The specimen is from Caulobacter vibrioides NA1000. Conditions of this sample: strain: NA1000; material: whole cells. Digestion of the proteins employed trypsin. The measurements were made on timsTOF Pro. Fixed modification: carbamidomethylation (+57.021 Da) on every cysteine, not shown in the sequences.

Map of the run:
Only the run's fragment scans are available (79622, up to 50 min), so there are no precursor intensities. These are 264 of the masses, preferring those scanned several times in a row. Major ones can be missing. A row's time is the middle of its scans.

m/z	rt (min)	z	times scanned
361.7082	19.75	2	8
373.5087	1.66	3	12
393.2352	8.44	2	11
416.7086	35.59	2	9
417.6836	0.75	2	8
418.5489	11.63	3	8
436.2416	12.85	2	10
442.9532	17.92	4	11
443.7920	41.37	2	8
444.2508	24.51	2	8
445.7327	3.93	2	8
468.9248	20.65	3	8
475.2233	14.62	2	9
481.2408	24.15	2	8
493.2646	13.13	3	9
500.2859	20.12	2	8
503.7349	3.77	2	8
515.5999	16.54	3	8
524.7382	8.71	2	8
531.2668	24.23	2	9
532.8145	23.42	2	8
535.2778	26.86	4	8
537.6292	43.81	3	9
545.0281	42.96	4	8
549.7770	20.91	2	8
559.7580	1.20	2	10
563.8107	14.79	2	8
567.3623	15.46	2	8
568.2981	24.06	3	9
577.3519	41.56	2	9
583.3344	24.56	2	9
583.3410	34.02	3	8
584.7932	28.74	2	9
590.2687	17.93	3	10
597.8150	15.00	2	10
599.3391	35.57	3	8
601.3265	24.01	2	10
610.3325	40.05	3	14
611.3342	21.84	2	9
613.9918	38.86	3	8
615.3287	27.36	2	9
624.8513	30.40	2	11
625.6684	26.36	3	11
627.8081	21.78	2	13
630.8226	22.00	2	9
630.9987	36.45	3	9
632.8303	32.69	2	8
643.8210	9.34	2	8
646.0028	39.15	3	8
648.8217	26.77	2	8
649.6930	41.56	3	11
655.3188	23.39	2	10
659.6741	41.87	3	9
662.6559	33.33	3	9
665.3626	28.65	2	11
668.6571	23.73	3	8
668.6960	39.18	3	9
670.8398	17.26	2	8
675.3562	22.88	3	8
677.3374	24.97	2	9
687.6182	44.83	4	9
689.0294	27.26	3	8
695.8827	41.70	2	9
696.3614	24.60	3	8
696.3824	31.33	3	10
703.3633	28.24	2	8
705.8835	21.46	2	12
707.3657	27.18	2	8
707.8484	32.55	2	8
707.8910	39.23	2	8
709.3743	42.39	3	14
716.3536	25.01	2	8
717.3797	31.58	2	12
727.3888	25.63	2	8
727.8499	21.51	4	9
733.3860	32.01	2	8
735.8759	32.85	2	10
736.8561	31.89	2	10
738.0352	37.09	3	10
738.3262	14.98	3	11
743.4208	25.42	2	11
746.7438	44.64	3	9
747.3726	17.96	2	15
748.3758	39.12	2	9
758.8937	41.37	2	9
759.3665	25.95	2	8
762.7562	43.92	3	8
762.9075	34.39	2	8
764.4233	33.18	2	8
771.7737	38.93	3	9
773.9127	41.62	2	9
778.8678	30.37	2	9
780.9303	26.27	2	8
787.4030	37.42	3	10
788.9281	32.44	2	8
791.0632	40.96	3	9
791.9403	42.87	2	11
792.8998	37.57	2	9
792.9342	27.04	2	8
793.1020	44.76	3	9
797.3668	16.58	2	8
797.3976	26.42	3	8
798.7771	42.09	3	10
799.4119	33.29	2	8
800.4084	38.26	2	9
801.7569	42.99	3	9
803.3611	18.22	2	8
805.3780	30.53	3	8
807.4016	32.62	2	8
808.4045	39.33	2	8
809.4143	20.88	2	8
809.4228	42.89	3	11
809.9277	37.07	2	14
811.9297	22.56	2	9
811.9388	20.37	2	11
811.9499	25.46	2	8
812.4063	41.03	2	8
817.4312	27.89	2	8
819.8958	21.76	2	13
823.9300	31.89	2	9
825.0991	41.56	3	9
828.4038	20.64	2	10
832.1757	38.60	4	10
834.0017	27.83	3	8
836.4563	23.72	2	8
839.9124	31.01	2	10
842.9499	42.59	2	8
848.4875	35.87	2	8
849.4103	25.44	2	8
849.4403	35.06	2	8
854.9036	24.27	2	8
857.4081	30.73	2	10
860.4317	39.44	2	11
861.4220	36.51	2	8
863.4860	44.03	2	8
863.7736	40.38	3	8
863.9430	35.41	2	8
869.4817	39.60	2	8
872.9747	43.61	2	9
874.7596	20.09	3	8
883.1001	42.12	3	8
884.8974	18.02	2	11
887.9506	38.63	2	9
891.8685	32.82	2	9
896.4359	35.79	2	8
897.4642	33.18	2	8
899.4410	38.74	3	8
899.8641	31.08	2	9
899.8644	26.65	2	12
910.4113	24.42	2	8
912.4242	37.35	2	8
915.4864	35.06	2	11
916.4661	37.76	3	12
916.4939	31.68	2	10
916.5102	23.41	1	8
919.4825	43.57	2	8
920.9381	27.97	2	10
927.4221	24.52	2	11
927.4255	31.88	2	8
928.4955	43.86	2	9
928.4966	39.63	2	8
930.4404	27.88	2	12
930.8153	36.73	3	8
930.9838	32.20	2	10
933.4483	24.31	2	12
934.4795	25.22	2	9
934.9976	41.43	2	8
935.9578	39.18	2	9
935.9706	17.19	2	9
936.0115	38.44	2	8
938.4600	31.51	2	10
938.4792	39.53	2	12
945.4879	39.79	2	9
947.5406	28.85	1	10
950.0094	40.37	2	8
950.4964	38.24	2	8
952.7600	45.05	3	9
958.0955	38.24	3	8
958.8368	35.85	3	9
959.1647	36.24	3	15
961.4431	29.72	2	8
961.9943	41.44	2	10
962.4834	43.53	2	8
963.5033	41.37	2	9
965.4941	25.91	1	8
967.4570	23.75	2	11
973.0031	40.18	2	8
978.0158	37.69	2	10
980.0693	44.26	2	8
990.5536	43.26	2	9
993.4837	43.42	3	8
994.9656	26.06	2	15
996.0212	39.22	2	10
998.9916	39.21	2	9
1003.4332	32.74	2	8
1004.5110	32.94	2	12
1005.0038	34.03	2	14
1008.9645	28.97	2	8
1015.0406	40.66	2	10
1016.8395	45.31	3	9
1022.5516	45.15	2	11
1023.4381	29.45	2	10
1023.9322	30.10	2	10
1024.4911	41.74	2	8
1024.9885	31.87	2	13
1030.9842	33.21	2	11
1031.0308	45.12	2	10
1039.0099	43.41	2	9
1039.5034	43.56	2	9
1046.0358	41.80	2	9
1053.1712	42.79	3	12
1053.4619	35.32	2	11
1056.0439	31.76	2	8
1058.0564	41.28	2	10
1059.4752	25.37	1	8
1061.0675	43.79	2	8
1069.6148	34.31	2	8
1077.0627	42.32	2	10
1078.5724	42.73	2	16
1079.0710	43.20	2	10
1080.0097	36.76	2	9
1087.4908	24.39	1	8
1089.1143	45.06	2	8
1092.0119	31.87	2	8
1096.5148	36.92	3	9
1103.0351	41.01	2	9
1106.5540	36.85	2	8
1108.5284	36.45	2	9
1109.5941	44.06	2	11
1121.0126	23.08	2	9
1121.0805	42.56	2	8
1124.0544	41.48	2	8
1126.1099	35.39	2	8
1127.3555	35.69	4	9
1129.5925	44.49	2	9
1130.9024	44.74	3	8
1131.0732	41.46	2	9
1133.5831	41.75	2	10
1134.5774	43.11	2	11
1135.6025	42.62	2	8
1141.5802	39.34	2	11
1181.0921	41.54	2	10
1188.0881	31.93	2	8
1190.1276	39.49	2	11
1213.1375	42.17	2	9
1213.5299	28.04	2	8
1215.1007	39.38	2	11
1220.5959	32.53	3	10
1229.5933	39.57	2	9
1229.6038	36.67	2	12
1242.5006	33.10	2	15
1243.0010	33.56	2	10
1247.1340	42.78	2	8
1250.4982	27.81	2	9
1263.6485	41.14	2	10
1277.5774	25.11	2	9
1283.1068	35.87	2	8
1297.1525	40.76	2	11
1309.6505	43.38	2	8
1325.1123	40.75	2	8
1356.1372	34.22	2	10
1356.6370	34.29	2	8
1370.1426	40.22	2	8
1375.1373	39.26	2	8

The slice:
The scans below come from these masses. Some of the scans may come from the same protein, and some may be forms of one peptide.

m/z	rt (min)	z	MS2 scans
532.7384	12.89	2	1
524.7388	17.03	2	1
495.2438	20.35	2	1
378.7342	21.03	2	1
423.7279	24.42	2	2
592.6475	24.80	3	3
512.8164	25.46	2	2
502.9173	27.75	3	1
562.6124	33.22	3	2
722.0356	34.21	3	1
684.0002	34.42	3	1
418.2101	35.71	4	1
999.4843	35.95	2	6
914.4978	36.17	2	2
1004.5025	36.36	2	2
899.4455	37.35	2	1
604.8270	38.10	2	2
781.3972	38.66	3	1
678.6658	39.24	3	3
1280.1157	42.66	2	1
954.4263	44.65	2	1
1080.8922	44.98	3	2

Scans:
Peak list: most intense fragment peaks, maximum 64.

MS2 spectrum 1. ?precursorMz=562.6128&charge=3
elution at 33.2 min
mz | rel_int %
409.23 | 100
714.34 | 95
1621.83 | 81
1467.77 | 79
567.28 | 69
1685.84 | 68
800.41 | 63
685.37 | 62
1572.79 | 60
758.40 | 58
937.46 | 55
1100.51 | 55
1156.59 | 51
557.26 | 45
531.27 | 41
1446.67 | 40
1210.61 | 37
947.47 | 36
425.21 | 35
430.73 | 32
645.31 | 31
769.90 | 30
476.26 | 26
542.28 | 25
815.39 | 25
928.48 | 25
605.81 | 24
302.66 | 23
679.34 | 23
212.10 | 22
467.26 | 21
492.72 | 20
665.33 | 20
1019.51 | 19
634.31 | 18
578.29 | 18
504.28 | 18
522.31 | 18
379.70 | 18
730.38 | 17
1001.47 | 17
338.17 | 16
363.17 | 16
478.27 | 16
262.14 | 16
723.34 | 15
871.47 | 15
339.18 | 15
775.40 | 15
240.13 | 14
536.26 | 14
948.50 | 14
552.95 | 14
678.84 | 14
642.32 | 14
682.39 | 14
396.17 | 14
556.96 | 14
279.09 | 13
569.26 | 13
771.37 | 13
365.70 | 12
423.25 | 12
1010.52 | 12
Peptide: M(ox)ALAQHAFDYLPHR
Chance of being right: 99%
What each peak is:
409.23 y3
1467.77 y12
800.41 y6
685.37 y5
1100.51 b10-CH4SO
531.27 b5
947.47 y7
769.90 y13^2
467.26 b5-CH4SO
492.72 b9-NH3^2
578.29 y9^2
522.31 y4
1001.47 y8-NH3
642.32 y10^2
Another precursor seems to contribute: LPQHPNALTFAAYDK (3+), giving y2 262.14, y3 425.21, b4 476.26, y5 567.28, y6 714.34, y7 815.39, b8 871.47, y8 928.48, y11 1210.61

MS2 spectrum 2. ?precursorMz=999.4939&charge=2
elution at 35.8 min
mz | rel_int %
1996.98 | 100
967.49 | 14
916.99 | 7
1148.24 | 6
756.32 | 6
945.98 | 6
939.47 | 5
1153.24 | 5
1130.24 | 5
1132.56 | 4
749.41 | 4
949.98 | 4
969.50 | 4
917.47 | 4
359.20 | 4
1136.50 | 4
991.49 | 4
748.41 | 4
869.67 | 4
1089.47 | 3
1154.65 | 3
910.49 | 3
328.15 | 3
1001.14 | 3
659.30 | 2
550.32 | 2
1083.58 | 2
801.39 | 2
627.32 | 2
Peptide: TPEIM(ox)ADAAYGIFNKPSR isolated at M+1
Chance of being right: 80%
What each peak is:
1996.98 precursor
756.32 b7-H2O
939.47 y17-H2O^2
749.41 y6 M+1
359.20 y3
1136.50 b11
748.41 y6
328.15 b3
659.30 b6

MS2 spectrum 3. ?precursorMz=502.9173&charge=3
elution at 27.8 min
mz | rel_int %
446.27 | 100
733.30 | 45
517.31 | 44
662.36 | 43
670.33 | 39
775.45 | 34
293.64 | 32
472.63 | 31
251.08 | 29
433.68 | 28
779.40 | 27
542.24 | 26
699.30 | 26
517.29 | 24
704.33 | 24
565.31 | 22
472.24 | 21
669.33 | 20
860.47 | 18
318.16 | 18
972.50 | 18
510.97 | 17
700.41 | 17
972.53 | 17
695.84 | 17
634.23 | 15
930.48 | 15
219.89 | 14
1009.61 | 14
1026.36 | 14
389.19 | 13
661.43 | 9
Peptide: VFSHDM(ox)IGSALASR
Chance of being right: 90%
What each peak is:
446.27 y4
733.30 b6
517.31 y5
293.64 b5^2
704.33 y13^2

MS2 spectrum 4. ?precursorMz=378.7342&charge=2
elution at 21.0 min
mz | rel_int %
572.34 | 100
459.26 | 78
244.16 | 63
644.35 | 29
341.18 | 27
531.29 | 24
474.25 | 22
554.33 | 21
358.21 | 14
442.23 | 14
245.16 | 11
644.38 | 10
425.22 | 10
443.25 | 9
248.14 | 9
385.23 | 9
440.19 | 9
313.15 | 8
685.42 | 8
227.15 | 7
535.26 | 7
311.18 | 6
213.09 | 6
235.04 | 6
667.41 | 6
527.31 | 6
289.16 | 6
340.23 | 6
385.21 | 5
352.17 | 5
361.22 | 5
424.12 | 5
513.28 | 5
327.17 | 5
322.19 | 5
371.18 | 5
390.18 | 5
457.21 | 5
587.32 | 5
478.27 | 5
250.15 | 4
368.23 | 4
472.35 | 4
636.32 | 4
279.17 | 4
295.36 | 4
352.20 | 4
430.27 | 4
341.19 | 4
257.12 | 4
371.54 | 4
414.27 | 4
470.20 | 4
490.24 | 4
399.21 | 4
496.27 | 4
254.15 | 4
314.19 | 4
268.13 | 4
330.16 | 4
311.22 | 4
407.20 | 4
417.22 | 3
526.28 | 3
Peptide: ALLTNPK
Chance of being right: 99%
What each peak is:
572.34 y5
459.26 y4
244.16 y2
341.18 y3-NH3
554.33 y5-H2O
358.21 y3
442.23 y4-NH3
313.15 TNP internal
685.42 y6
667.41 y6-H2O

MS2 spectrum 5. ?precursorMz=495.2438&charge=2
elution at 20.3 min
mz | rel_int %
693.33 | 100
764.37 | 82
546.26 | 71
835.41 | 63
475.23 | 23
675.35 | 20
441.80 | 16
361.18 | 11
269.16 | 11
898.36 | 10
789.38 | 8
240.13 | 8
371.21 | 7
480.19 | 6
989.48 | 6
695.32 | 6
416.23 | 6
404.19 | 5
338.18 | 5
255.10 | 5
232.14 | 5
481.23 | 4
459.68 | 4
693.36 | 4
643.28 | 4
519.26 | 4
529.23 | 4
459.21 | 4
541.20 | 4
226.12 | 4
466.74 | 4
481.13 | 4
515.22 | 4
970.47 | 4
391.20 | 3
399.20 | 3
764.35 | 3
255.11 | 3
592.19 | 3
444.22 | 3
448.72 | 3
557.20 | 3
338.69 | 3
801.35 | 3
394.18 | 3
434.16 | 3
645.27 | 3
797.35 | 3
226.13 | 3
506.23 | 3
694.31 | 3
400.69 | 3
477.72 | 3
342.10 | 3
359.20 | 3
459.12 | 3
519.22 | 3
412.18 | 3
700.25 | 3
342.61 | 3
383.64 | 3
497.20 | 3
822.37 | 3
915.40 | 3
Peptide: GPAAFANADR
Chance of being right: 99%
What each peak is:
693.33 y6
764.37 y7
546.26 y5
835.41 y8
475.23 y4
361.18 y3
240.13 PAA internal
989.48 precursor
416.23 a5
404.19 AFAN internal
529.23 y5-NH3
226.12 b3
466.74 y9^2
444.22 b5
797.35 b9-H2O

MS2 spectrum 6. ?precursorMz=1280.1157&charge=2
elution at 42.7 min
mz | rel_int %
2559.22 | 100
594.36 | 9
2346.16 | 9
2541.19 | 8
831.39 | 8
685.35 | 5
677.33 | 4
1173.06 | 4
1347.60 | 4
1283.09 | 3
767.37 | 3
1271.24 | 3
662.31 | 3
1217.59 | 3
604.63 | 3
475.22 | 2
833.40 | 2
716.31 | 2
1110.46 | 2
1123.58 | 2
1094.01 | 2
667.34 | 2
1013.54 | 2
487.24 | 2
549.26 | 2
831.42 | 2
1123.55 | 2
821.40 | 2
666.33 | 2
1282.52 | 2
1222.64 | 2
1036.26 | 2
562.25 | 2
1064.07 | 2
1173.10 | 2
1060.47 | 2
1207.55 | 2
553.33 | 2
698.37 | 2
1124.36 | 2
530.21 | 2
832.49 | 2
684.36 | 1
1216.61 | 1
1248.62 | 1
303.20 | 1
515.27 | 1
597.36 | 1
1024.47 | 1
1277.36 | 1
Peptide: VDPTASLM(ox)PDFFVPESSEPPPGVK
Chance of being right: 90%
What each peak is:
2559.22 precursor
594.36 y6
831.39 b8
685.35 y13^2
1222.64 y12
684.36 b7
303.20 y3

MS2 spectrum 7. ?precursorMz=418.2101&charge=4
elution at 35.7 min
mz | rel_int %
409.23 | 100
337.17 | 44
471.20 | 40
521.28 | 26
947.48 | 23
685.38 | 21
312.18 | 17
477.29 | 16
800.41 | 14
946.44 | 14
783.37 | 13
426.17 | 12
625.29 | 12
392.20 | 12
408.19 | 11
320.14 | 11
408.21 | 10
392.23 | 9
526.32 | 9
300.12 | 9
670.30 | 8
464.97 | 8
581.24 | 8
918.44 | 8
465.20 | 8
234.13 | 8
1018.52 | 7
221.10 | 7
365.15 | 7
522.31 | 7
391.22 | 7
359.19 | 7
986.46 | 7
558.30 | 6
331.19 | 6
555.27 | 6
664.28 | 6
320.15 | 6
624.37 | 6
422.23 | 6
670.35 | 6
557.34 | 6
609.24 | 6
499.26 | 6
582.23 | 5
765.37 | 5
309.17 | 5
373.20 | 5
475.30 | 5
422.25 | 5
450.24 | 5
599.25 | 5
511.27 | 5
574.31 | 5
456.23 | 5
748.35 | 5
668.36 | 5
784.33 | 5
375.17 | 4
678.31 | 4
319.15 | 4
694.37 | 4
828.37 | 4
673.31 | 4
Relative to scan 1, the neutral mass is about 16.01 Da lighter. The peaks in common include scan 1's y3, y4, y5, y6 and y7.
Peptide: MALAQHAFDYLPHR
Chance of being right: 99%
What each peak is:
409.23 y3
471.20 HAFD internal
947.48 y7
685.38 y5
312.18 y2
800.41 y6
783.37 y6-NH3
426.17 FDY internal
392.20 y3-NH3
1018.52 y8
522.31 y4
391.22 y3-H2O
450.24 LAQH internal
511.27 YLPH internal
748.35 b13^2
668.36 y5-NH3

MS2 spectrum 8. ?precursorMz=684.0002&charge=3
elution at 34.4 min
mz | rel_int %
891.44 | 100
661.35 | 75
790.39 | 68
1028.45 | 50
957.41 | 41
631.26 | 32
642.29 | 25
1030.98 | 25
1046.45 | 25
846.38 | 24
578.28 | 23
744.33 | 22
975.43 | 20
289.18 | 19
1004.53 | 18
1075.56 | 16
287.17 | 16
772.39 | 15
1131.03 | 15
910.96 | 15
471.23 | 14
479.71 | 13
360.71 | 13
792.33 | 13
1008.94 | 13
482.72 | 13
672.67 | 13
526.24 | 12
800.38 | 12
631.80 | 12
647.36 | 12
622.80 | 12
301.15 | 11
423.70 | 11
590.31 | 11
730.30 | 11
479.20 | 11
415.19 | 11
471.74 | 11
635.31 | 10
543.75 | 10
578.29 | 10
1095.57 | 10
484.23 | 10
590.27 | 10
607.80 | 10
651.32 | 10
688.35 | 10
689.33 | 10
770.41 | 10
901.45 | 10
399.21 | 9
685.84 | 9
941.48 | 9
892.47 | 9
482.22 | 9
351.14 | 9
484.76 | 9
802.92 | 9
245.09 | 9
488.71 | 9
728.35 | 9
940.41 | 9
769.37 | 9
Peptide: ETGKPM(ox)WEALTEADSVAAK
Chance of being right: 99%
What each peak is:
891.44 y9
661.35 y7
790.39 y8
1028.45 b9-H2O
957.41 b8-H2O
642.29 b6-H2O
1046.45 b9
846.38 b7
975.43 b8
289.18 y3
1004.53 y10
1075.56 y11
287.17 TGK internal
772.39 y8-H2O
479.71 b8-NH3^2
423.70 b7^2
590.31 y6
479.20 b8-H2O^2
415.19 b7-NH3^2
901.45 y17-H2O^2
769.37 y14^2

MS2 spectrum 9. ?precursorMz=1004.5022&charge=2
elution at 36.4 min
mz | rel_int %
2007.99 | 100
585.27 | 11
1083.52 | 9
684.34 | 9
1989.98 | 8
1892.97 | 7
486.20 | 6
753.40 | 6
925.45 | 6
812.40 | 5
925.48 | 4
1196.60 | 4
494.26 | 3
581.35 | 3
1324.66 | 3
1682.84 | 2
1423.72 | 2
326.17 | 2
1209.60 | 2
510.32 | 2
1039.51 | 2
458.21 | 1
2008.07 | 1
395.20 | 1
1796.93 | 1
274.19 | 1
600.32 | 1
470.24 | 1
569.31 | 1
Peptide: DPLCVVQLSAGDGDAHVVR
Chance of being right: 99%
What each peak is:
2007.99 precursor
585.27 b5
1083.52 y11
684.34 b6
1892.97 y18
486.20 b4
753.40 y7
925.45 y9
812.40 b7
925.48 b8
1196.60 y12
581.35 y5
1324.66 y13
1682.84 y16
1423.72 y14
326.17 b3
510.32 y4
458.21 a4
274.19 y2
470.24 PLCV internal
569.31 PLCVV internal

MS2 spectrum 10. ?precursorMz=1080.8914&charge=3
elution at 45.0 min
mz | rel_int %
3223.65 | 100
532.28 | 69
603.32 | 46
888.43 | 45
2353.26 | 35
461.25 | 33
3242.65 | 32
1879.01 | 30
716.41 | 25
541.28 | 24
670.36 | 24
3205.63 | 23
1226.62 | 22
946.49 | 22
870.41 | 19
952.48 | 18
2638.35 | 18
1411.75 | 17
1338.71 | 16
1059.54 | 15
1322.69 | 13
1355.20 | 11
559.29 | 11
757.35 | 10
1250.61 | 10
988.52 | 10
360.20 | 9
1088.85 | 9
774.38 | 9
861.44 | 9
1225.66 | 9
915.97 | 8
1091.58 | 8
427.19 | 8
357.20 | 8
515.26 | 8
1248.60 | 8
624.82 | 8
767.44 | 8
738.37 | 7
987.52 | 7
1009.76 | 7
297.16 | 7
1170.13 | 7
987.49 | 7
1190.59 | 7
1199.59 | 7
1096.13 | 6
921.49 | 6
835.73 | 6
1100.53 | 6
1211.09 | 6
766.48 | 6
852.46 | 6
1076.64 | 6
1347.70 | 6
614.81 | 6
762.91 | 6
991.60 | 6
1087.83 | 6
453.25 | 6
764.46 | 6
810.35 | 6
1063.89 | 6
Peptide: MLNSINTNPGALLALQNLNSTNTELAATQGR
Chance of being right: 90%
What each peak is:
532.28 y5
603.32 y6
888.43 b8
2353.26 y23
461.25 y4
1879.01 b18
716.41 y7
541.28 b5-H2O
1226.62 b12
946.49 y9
870.41 b8-H2O
2638.35 b25
1322.69 b13-NH3
559.29 b5
757.35 b7-NH3
360.20 y3
774.38 b7
1225.66 y24-NH3^2
915.97 y17^2
1091.58 y21-NH3^2
515.26 y5-NH3
1248.60 y12
624.82 y12^2
738.37 y14^2

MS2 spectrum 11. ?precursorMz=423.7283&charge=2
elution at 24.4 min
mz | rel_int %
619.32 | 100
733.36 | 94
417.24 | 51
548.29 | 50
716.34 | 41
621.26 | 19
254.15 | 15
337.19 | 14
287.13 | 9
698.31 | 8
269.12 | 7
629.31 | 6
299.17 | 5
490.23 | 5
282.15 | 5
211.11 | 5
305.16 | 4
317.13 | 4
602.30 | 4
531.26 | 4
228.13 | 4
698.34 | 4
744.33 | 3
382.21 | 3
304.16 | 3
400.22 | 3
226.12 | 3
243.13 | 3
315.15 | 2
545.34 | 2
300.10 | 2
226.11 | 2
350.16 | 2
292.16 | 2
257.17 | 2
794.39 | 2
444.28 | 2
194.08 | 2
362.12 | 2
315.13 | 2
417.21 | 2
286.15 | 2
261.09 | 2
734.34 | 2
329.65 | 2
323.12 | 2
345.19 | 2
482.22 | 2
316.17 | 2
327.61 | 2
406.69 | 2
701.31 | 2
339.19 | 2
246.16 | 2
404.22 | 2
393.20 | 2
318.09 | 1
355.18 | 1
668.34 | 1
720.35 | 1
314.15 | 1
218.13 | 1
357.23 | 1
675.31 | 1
Peptide: LNAMLER
Chance of being right: 99%
What each peak is:
619.32 y5
733.36 y6
417.24 y3
548.29 y4
716.34 y6-NH3
287.13 y2-NH3
299.17 b3
282.15 b3-NH3
211.11 b2-NH3
317.13 NAM internal
602.30 y5-NH3
531.26 y4-NH3
228.13 b2
304.16 y2
400.22 y3-NH3
243.13 LE internal
286.15 y2-H2O
316.17 AML internal

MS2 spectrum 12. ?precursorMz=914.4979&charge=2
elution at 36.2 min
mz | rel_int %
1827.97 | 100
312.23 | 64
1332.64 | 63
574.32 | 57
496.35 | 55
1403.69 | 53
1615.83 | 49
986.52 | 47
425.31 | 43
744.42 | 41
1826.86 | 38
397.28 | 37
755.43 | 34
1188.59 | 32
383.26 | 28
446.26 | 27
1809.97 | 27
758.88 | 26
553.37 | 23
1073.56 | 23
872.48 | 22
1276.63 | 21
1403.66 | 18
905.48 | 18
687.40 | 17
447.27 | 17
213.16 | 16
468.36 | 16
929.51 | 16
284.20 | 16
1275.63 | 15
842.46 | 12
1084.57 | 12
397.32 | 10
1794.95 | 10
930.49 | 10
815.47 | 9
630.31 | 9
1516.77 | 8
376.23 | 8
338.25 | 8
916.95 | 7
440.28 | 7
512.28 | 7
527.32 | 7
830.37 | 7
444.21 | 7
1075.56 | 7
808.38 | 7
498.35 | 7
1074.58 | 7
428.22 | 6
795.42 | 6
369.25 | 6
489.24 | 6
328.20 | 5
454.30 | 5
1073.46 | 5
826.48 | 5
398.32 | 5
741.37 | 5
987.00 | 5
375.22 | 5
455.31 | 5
Peptide: VLVIAGSDSGGGAGIQADIK
Chance of being right: 99%
What each peak is:
1827.97 precursor
312.23 b3
1332.64 y15
574.32 y5
496.35 b5
1403.69 y16
1615.83 y18
986.52 y11
425.31 b4
744.42 y7
397.28 LVIA internal
755.43 b8
1188.59 y13
446.26 y4
758.88 y17^2
553.37 b6
1073.56 y12
872.48 y9
1276.63 y14 M+1
905.48 precursor-H2O^2
687.40 y6
213.16 b2
929.51 y10
284.20 VIA internal
1275.63 y14
842.46 b9
1084.57 b13
397.32 a4
815.47 y8
1516.77 y17
428.22 IQAD internal
375.22 y3

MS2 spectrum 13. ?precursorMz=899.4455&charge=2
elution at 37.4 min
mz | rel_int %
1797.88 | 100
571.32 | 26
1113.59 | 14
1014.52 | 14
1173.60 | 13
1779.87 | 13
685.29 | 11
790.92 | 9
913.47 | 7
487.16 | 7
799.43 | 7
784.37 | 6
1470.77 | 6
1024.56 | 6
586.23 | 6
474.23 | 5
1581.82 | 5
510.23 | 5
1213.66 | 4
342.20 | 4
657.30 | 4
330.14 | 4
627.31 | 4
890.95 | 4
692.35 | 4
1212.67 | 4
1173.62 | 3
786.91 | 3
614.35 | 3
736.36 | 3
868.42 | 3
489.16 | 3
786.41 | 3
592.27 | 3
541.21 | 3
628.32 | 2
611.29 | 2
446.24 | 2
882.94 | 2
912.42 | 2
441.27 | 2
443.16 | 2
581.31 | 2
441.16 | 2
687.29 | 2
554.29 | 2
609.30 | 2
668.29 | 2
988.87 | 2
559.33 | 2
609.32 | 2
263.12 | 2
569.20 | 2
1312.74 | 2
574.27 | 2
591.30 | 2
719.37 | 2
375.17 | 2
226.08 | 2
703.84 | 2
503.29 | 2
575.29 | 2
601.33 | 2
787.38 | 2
Peptide: CGPGDVVVTNDIPLADR
Chance of being right: 99%
What each peak is:
1797.88 precursor
571.32 y5
1113.59 y10
1014.52 y9
685.29 b7
790.92 y15^2
913.47 y8
487.16 b5
799.43 y7
784.37 b8
586.23 b6
1212.67 y11
554.29 y5-NH3

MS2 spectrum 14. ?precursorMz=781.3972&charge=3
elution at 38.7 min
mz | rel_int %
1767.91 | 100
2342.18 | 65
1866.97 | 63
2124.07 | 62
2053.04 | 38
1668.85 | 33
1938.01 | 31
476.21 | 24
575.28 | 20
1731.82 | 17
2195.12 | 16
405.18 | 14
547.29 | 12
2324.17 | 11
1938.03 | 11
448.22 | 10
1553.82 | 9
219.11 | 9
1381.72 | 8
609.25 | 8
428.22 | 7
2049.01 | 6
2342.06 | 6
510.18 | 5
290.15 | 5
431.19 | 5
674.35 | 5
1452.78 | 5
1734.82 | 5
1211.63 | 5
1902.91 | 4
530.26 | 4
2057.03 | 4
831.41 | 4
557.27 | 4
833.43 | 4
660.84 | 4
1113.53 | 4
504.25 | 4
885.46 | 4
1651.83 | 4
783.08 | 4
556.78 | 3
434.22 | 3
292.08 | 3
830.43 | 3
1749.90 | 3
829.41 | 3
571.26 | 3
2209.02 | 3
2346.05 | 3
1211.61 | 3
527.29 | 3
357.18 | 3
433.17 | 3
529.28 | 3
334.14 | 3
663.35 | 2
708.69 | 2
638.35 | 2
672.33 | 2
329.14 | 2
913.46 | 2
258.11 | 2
Peptide: unknown

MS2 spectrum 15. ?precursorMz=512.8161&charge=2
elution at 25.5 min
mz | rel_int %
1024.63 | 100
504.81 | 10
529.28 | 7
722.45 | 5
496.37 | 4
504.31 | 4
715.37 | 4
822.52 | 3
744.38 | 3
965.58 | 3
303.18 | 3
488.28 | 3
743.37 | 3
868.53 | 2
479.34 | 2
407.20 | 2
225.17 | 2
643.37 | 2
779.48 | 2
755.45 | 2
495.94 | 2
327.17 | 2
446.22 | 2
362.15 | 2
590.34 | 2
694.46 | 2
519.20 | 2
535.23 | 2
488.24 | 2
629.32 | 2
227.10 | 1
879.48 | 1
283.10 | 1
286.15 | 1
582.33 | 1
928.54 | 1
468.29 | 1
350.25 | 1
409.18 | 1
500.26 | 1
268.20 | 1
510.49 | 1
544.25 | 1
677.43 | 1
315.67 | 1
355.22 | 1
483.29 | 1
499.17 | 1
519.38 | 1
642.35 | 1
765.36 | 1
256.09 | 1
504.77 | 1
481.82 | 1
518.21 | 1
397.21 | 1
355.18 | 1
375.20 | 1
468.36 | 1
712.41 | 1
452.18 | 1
Peptide: RLILPEGAR
Chance of being right: 99%
What each peak is:
1024.63 precursor
529.28 y5
722.45 b6
496.37 b4
504.31 precursor-NH3^2
303.18 y3
868.53 y8
479.34 b4-NH3
779.48 b7
755.45 y7
694.46 a6
286.15 y3-NH3
642.35 y6

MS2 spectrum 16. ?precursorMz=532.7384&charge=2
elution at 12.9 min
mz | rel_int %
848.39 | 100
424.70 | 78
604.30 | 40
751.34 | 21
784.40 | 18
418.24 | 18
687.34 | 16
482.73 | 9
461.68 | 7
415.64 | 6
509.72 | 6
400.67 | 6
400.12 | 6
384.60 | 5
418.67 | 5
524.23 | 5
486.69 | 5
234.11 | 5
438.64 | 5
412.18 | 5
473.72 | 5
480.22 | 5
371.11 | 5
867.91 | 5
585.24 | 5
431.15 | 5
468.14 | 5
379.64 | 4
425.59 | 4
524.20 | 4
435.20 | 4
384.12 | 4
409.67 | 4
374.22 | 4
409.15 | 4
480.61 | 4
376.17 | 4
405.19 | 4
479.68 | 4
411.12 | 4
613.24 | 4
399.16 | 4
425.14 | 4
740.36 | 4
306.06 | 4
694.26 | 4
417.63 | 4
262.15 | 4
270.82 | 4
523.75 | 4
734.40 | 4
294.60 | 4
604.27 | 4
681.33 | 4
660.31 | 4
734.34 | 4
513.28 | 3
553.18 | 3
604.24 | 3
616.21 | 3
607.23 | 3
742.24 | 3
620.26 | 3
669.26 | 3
Peptide: SEPM(ox)ADATAR
Chance of being right: 90%
What each peak is:
848.39 y8
424.70 y8^2
604.30 y6
751.34 y7
784.40 y8-CH4SO
418.24 y4
524.23 precursor-NH3^2
376.17 y7^2

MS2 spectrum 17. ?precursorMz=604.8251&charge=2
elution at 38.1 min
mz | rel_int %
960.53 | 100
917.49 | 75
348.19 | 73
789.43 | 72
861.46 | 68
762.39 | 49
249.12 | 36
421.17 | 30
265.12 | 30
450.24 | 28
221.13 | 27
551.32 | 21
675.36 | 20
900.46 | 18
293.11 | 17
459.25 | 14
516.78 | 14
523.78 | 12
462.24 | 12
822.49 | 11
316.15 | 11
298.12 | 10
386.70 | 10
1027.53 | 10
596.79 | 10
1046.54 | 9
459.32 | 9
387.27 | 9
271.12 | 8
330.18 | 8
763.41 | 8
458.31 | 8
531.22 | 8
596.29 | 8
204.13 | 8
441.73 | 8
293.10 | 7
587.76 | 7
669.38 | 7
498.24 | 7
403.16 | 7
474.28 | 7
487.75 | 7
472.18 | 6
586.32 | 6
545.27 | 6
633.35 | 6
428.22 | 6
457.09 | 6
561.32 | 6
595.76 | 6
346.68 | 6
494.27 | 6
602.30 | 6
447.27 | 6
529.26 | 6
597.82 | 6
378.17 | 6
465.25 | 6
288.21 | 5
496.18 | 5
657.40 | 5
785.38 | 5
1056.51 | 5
Peptide: TFVVSNSWIR
Chance of being right: 99%
What each peak is:
960.53 y8
348.19 b3
861.46 y7
762.39 y6
249.12 b2
221.13 a2
675.36 y5
330.18 b3-H2O
474.28 y3
561.32 y4
447.27 b4

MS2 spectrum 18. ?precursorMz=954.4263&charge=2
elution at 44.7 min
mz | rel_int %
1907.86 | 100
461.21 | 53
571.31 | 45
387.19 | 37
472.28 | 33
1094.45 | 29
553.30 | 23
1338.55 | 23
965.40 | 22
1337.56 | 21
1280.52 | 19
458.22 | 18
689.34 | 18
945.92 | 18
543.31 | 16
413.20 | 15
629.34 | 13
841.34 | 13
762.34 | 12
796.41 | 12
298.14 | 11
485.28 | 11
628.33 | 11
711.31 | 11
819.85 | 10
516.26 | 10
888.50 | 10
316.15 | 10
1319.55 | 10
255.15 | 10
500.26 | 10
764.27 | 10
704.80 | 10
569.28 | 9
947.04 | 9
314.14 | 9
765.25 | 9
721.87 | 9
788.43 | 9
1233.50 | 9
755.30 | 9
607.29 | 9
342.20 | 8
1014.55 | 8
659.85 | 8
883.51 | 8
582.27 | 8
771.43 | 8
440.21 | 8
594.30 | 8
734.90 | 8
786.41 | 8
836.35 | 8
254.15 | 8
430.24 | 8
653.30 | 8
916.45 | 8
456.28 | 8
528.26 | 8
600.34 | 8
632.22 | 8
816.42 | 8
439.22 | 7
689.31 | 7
Peptide: ASLDLAGWEEM(ox)DIFAHS
Chance of being right: 99%
What each peak is:
1907.86 precursor
461.21 y4
571.31 b6
387.19 b4
1094.45 y9
553.30 b6-H2O
1338.55 y11 M+1
965.40 y8
1337.56 y11
1280.52 y10
689.34 y6
945.92 precursor-NH3^2
543.31 a6
796.41 b8-H2O
628.33 b7
316.15 SLD internal
1319.55 y11-H2O
704.80 y12^2
314.14 y3
342.20 LDL internal
836.35 y7
254.15 b3-H2O

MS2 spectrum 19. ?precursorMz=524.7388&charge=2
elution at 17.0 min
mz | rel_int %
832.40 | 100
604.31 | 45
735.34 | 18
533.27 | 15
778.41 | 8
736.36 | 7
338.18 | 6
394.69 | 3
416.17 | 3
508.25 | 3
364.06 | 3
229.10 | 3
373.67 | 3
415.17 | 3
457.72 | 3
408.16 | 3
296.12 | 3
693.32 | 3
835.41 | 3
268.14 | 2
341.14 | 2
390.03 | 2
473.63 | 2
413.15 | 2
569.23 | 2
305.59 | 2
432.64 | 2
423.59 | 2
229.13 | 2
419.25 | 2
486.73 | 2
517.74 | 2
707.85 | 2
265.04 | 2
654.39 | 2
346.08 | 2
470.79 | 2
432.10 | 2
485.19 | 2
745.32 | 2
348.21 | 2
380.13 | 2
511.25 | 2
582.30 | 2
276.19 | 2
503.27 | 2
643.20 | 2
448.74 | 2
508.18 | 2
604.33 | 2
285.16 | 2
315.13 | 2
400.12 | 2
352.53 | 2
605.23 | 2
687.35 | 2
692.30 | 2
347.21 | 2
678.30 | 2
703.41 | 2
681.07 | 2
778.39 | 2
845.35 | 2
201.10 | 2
Against scan 16, this peptide measures about 16.00 Da lighter. Shared peaks include scan 16's y6. Shifted by that mass: that scan's y7 to 735.34, y8 to 832.40.
Peptide: SEPMADATAR
Chance of being right: 90%
What each peak is:
832.40 y8
604.31 y6
735.34 y7
533.27 y5
229.10 PM internal
415.17 PMAD internal
296.12 b3-H2O
229.13 y2-NH3

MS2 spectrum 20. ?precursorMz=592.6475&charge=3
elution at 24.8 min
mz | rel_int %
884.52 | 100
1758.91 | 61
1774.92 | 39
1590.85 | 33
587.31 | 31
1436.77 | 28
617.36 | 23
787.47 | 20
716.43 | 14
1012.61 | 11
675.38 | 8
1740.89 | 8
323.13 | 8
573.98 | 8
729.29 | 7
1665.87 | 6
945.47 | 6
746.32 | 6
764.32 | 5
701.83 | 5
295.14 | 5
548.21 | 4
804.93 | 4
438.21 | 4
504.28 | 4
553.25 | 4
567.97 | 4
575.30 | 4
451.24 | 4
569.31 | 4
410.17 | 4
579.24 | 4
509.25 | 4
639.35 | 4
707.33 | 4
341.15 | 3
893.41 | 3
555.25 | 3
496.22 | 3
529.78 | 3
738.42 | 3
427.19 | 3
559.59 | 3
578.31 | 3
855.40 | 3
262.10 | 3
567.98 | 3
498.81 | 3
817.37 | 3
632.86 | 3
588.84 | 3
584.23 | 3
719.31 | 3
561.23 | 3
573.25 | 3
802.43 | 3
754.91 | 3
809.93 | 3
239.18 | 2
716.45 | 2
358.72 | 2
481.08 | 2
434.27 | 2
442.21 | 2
Peptide: unassigned

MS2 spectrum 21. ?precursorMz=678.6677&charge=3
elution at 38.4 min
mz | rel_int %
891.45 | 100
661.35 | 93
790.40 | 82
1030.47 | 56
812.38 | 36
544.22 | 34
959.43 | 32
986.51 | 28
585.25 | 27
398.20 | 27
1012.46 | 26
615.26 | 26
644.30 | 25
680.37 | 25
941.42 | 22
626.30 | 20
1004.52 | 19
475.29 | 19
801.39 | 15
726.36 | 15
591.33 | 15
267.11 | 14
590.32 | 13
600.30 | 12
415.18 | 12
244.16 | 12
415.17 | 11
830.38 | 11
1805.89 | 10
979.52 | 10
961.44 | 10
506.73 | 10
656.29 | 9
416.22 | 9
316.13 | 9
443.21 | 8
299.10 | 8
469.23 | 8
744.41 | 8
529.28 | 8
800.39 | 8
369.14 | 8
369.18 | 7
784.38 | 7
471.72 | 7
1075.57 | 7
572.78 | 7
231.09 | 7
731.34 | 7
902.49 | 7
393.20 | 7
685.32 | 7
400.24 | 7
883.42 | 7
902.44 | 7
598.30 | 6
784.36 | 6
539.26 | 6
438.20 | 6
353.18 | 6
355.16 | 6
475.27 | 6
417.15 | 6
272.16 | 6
Compared with scan 8, the neutral mass is about 16.00 Da lighter. Recurring here: that scan's y6, y7, y8, y9, y10 and y11. Shifted by that mass: that scan's b7 to 830.38, b8 to 959.43, b9 to 1030.47.
Peptide: ETGKPMWEALTEADSVAAK
Chance of being right: 99%
What each peak is:
891.45 y9
661.35 y7
790.40 y8
1030.47 b9
812.38 b7-H2O
544.22 PMWE internal
959.43 b8
986.51 y10-H2O
398.20 b4-H2O
1012.46 b9-H2O
615.26 PMWEA internal
644.30 b6
941.42 b8-H2O
626.30 b6-H2O
1004.52 y10
475.29 y5
801.39 y15-NH3^2
590.32 y6
415.18 PMW internal
830.38 b7
506.73 b9-H2O^2
416.22 b4
316.13 WE internal
529.28 y11-H2O^2
1075.57 y11
231.09 b2
902.44 y17^2
272.16 y3-NH3

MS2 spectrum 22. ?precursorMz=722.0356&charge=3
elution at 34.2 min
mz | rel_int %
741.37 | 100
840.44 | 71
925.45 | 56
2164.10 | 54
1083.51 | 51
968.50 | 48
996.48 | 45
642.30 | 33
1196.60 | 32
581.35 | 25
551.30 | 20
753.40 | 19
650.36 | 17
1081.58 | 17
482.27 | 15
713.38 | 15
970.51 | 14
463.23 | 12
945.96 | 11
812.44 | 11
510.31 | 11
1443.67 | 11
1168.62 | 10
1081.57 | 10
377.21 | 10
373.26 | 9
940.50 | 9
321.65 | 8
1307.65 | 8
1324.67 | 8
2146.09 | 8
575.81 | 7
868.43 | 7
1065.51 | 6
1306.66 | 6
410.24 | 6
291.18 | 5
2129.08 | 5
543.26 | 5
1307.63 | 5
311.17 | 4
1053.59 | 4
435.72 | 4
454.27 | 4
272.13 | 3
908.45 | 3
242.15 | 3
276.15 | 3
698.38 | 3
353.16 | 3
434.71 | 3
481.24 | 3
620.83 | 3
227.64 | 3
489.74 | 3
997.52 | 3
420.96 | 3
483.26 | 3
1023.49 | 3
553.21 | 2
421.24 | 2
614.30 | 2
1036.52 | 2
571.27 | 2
Against scan 9, the neutral mass is about 156.10 Da heavier. The peaks in common include that scan's y4, y5, y7, y9, y11, y12 and y13. Moved by the same mass: scan 9's b3 to 482.27 (b4 here), b4 to 642.30 (b5 here), b5 to 741.37 (b6 here), b6 to 840.44 (b7 here), b7 to 968.50 (b8 here).
Peptide: RDPLCVVQLSAGDGDAHVVR
Chance of being right: 99%
What each peak is:
741.37 b6
840.44 b7
925.45 y9
2164.10 precursor
1083.51 y11
968.50 b8
996.48 y10
642.30 b5
1196.60 y12
581.35 y5
753.40 y7
1081.58 b9
482.27 b4
713.38 a6
463.23 y9^2
945.96 b18^2
812.44 a7
510.31 y4
1168.62 b10
377.21 y7^2
373.26 y3
940.50 a8
321.65 b5^2
1324.67 y13
575.81 b10-H2O^2
868.43 y8
1065.51 y11-H2O
1306.66 y13-H2O
291.18 y5^2
1307.63 y13-NH3
1053.59 a9
454.27 a4
272.13 b2
242.15 QL internal
434.71 y8^2
489.74 y10-H2O^2
614.30 a5

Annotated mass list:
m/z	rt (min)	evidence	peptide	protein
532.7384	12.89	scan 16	SEPM(ox)ADATAR	astD1
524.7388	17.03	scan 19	SEPMADATAR	astD1
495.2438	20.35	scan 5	GPAAFANADR	CCNA_01273
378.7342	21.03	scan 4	ALLTNPK	Ribonuclease D (A0A0H3CFR3)
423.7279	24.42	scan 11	LNAMLER	Ribonuclease D (A0A0H3CFR3)
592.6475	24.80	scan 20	unknown	-
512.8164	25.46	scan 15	RLILPEGAR	astD1
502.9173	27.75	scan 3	VFSHDM(ox)IGSALASR	CCNA_01273
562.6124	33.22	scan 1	M(ox)ALAQHAFDYLPHR	Ribonuclease D (A0A0H3CFR3)
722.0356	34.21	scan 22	RDPLCVVQLSAGDGDAHVVR	Ribonuclease D (A0A0H3CFR3)
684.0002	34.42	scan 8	ETGKPM(ox)WEALTEADSVAAK	astD1
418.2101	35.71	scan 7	MALAQHAFDYLPHR	Ribonuclease D (A0A0H3CFR3)
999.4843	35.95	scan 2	TPEIM(ox)ADAAYGIFNKPSR isolated at M+1 (uncertain)	Short chain dehydrogenase (A0A0H3C4I2), if the peptide is right
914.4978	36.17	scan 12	VLVIAGSDSGGGAGIQADIK	hydroxymethylpyrimidine kinase (A0A0H3CC24)
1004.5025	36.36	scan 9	DPLCVVQLSAGDGDAHVVR	Ribonuclease D (A0A0H3CFR3)
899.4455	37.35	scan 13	CGPGDVVVTNDIPLADR	CCNA_01273
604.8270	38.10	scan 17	TFVVSNSWIR	CCNA_01273
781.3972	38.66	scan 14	unknown	-
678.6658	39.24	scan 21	ETGKPMWEALTEADSVAAK	astD1
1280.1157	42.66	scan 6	VDPTASLM(ox)PDFFVPESSEPPPGVK	Short chain dehydrogenase (A0A0H3C4I2)
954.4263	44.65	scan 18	ASLDLAGWEEM(ox)DIFAHS	Ribonuclease D (A0A0H3CFR3)
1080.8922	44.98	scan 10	MLNSINTNPGALLALQNLNSTNTELAATQGR	fljL

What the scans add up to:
- Scans 1, 4, 7, 9, 11, 18 and 22: 6 peptides of Ribonuclease D (CCNA_03717, A0A0H3CFR3). These scans cover residues 34-53, 66-72, 165-171 and 175-205 of its 205 residues.
- Scans 3, 5, 13 and 17: 4 peptides of UPF0178 protein CCNA_01273 (CCNA_01273, B8H4A1). These scans cover residues 29-38, 65-81, 96-109 and 124-133 of its 153 residues.
- Scans 8, 15, 16, 19 and 21: 3 peptides of N-succinylglutamate 5-semialdehyde dehydrogenase 1 (astD1, Q9AAL5). These scans cover residues 75-93, 109-118 and 271-279 of its 472 residues.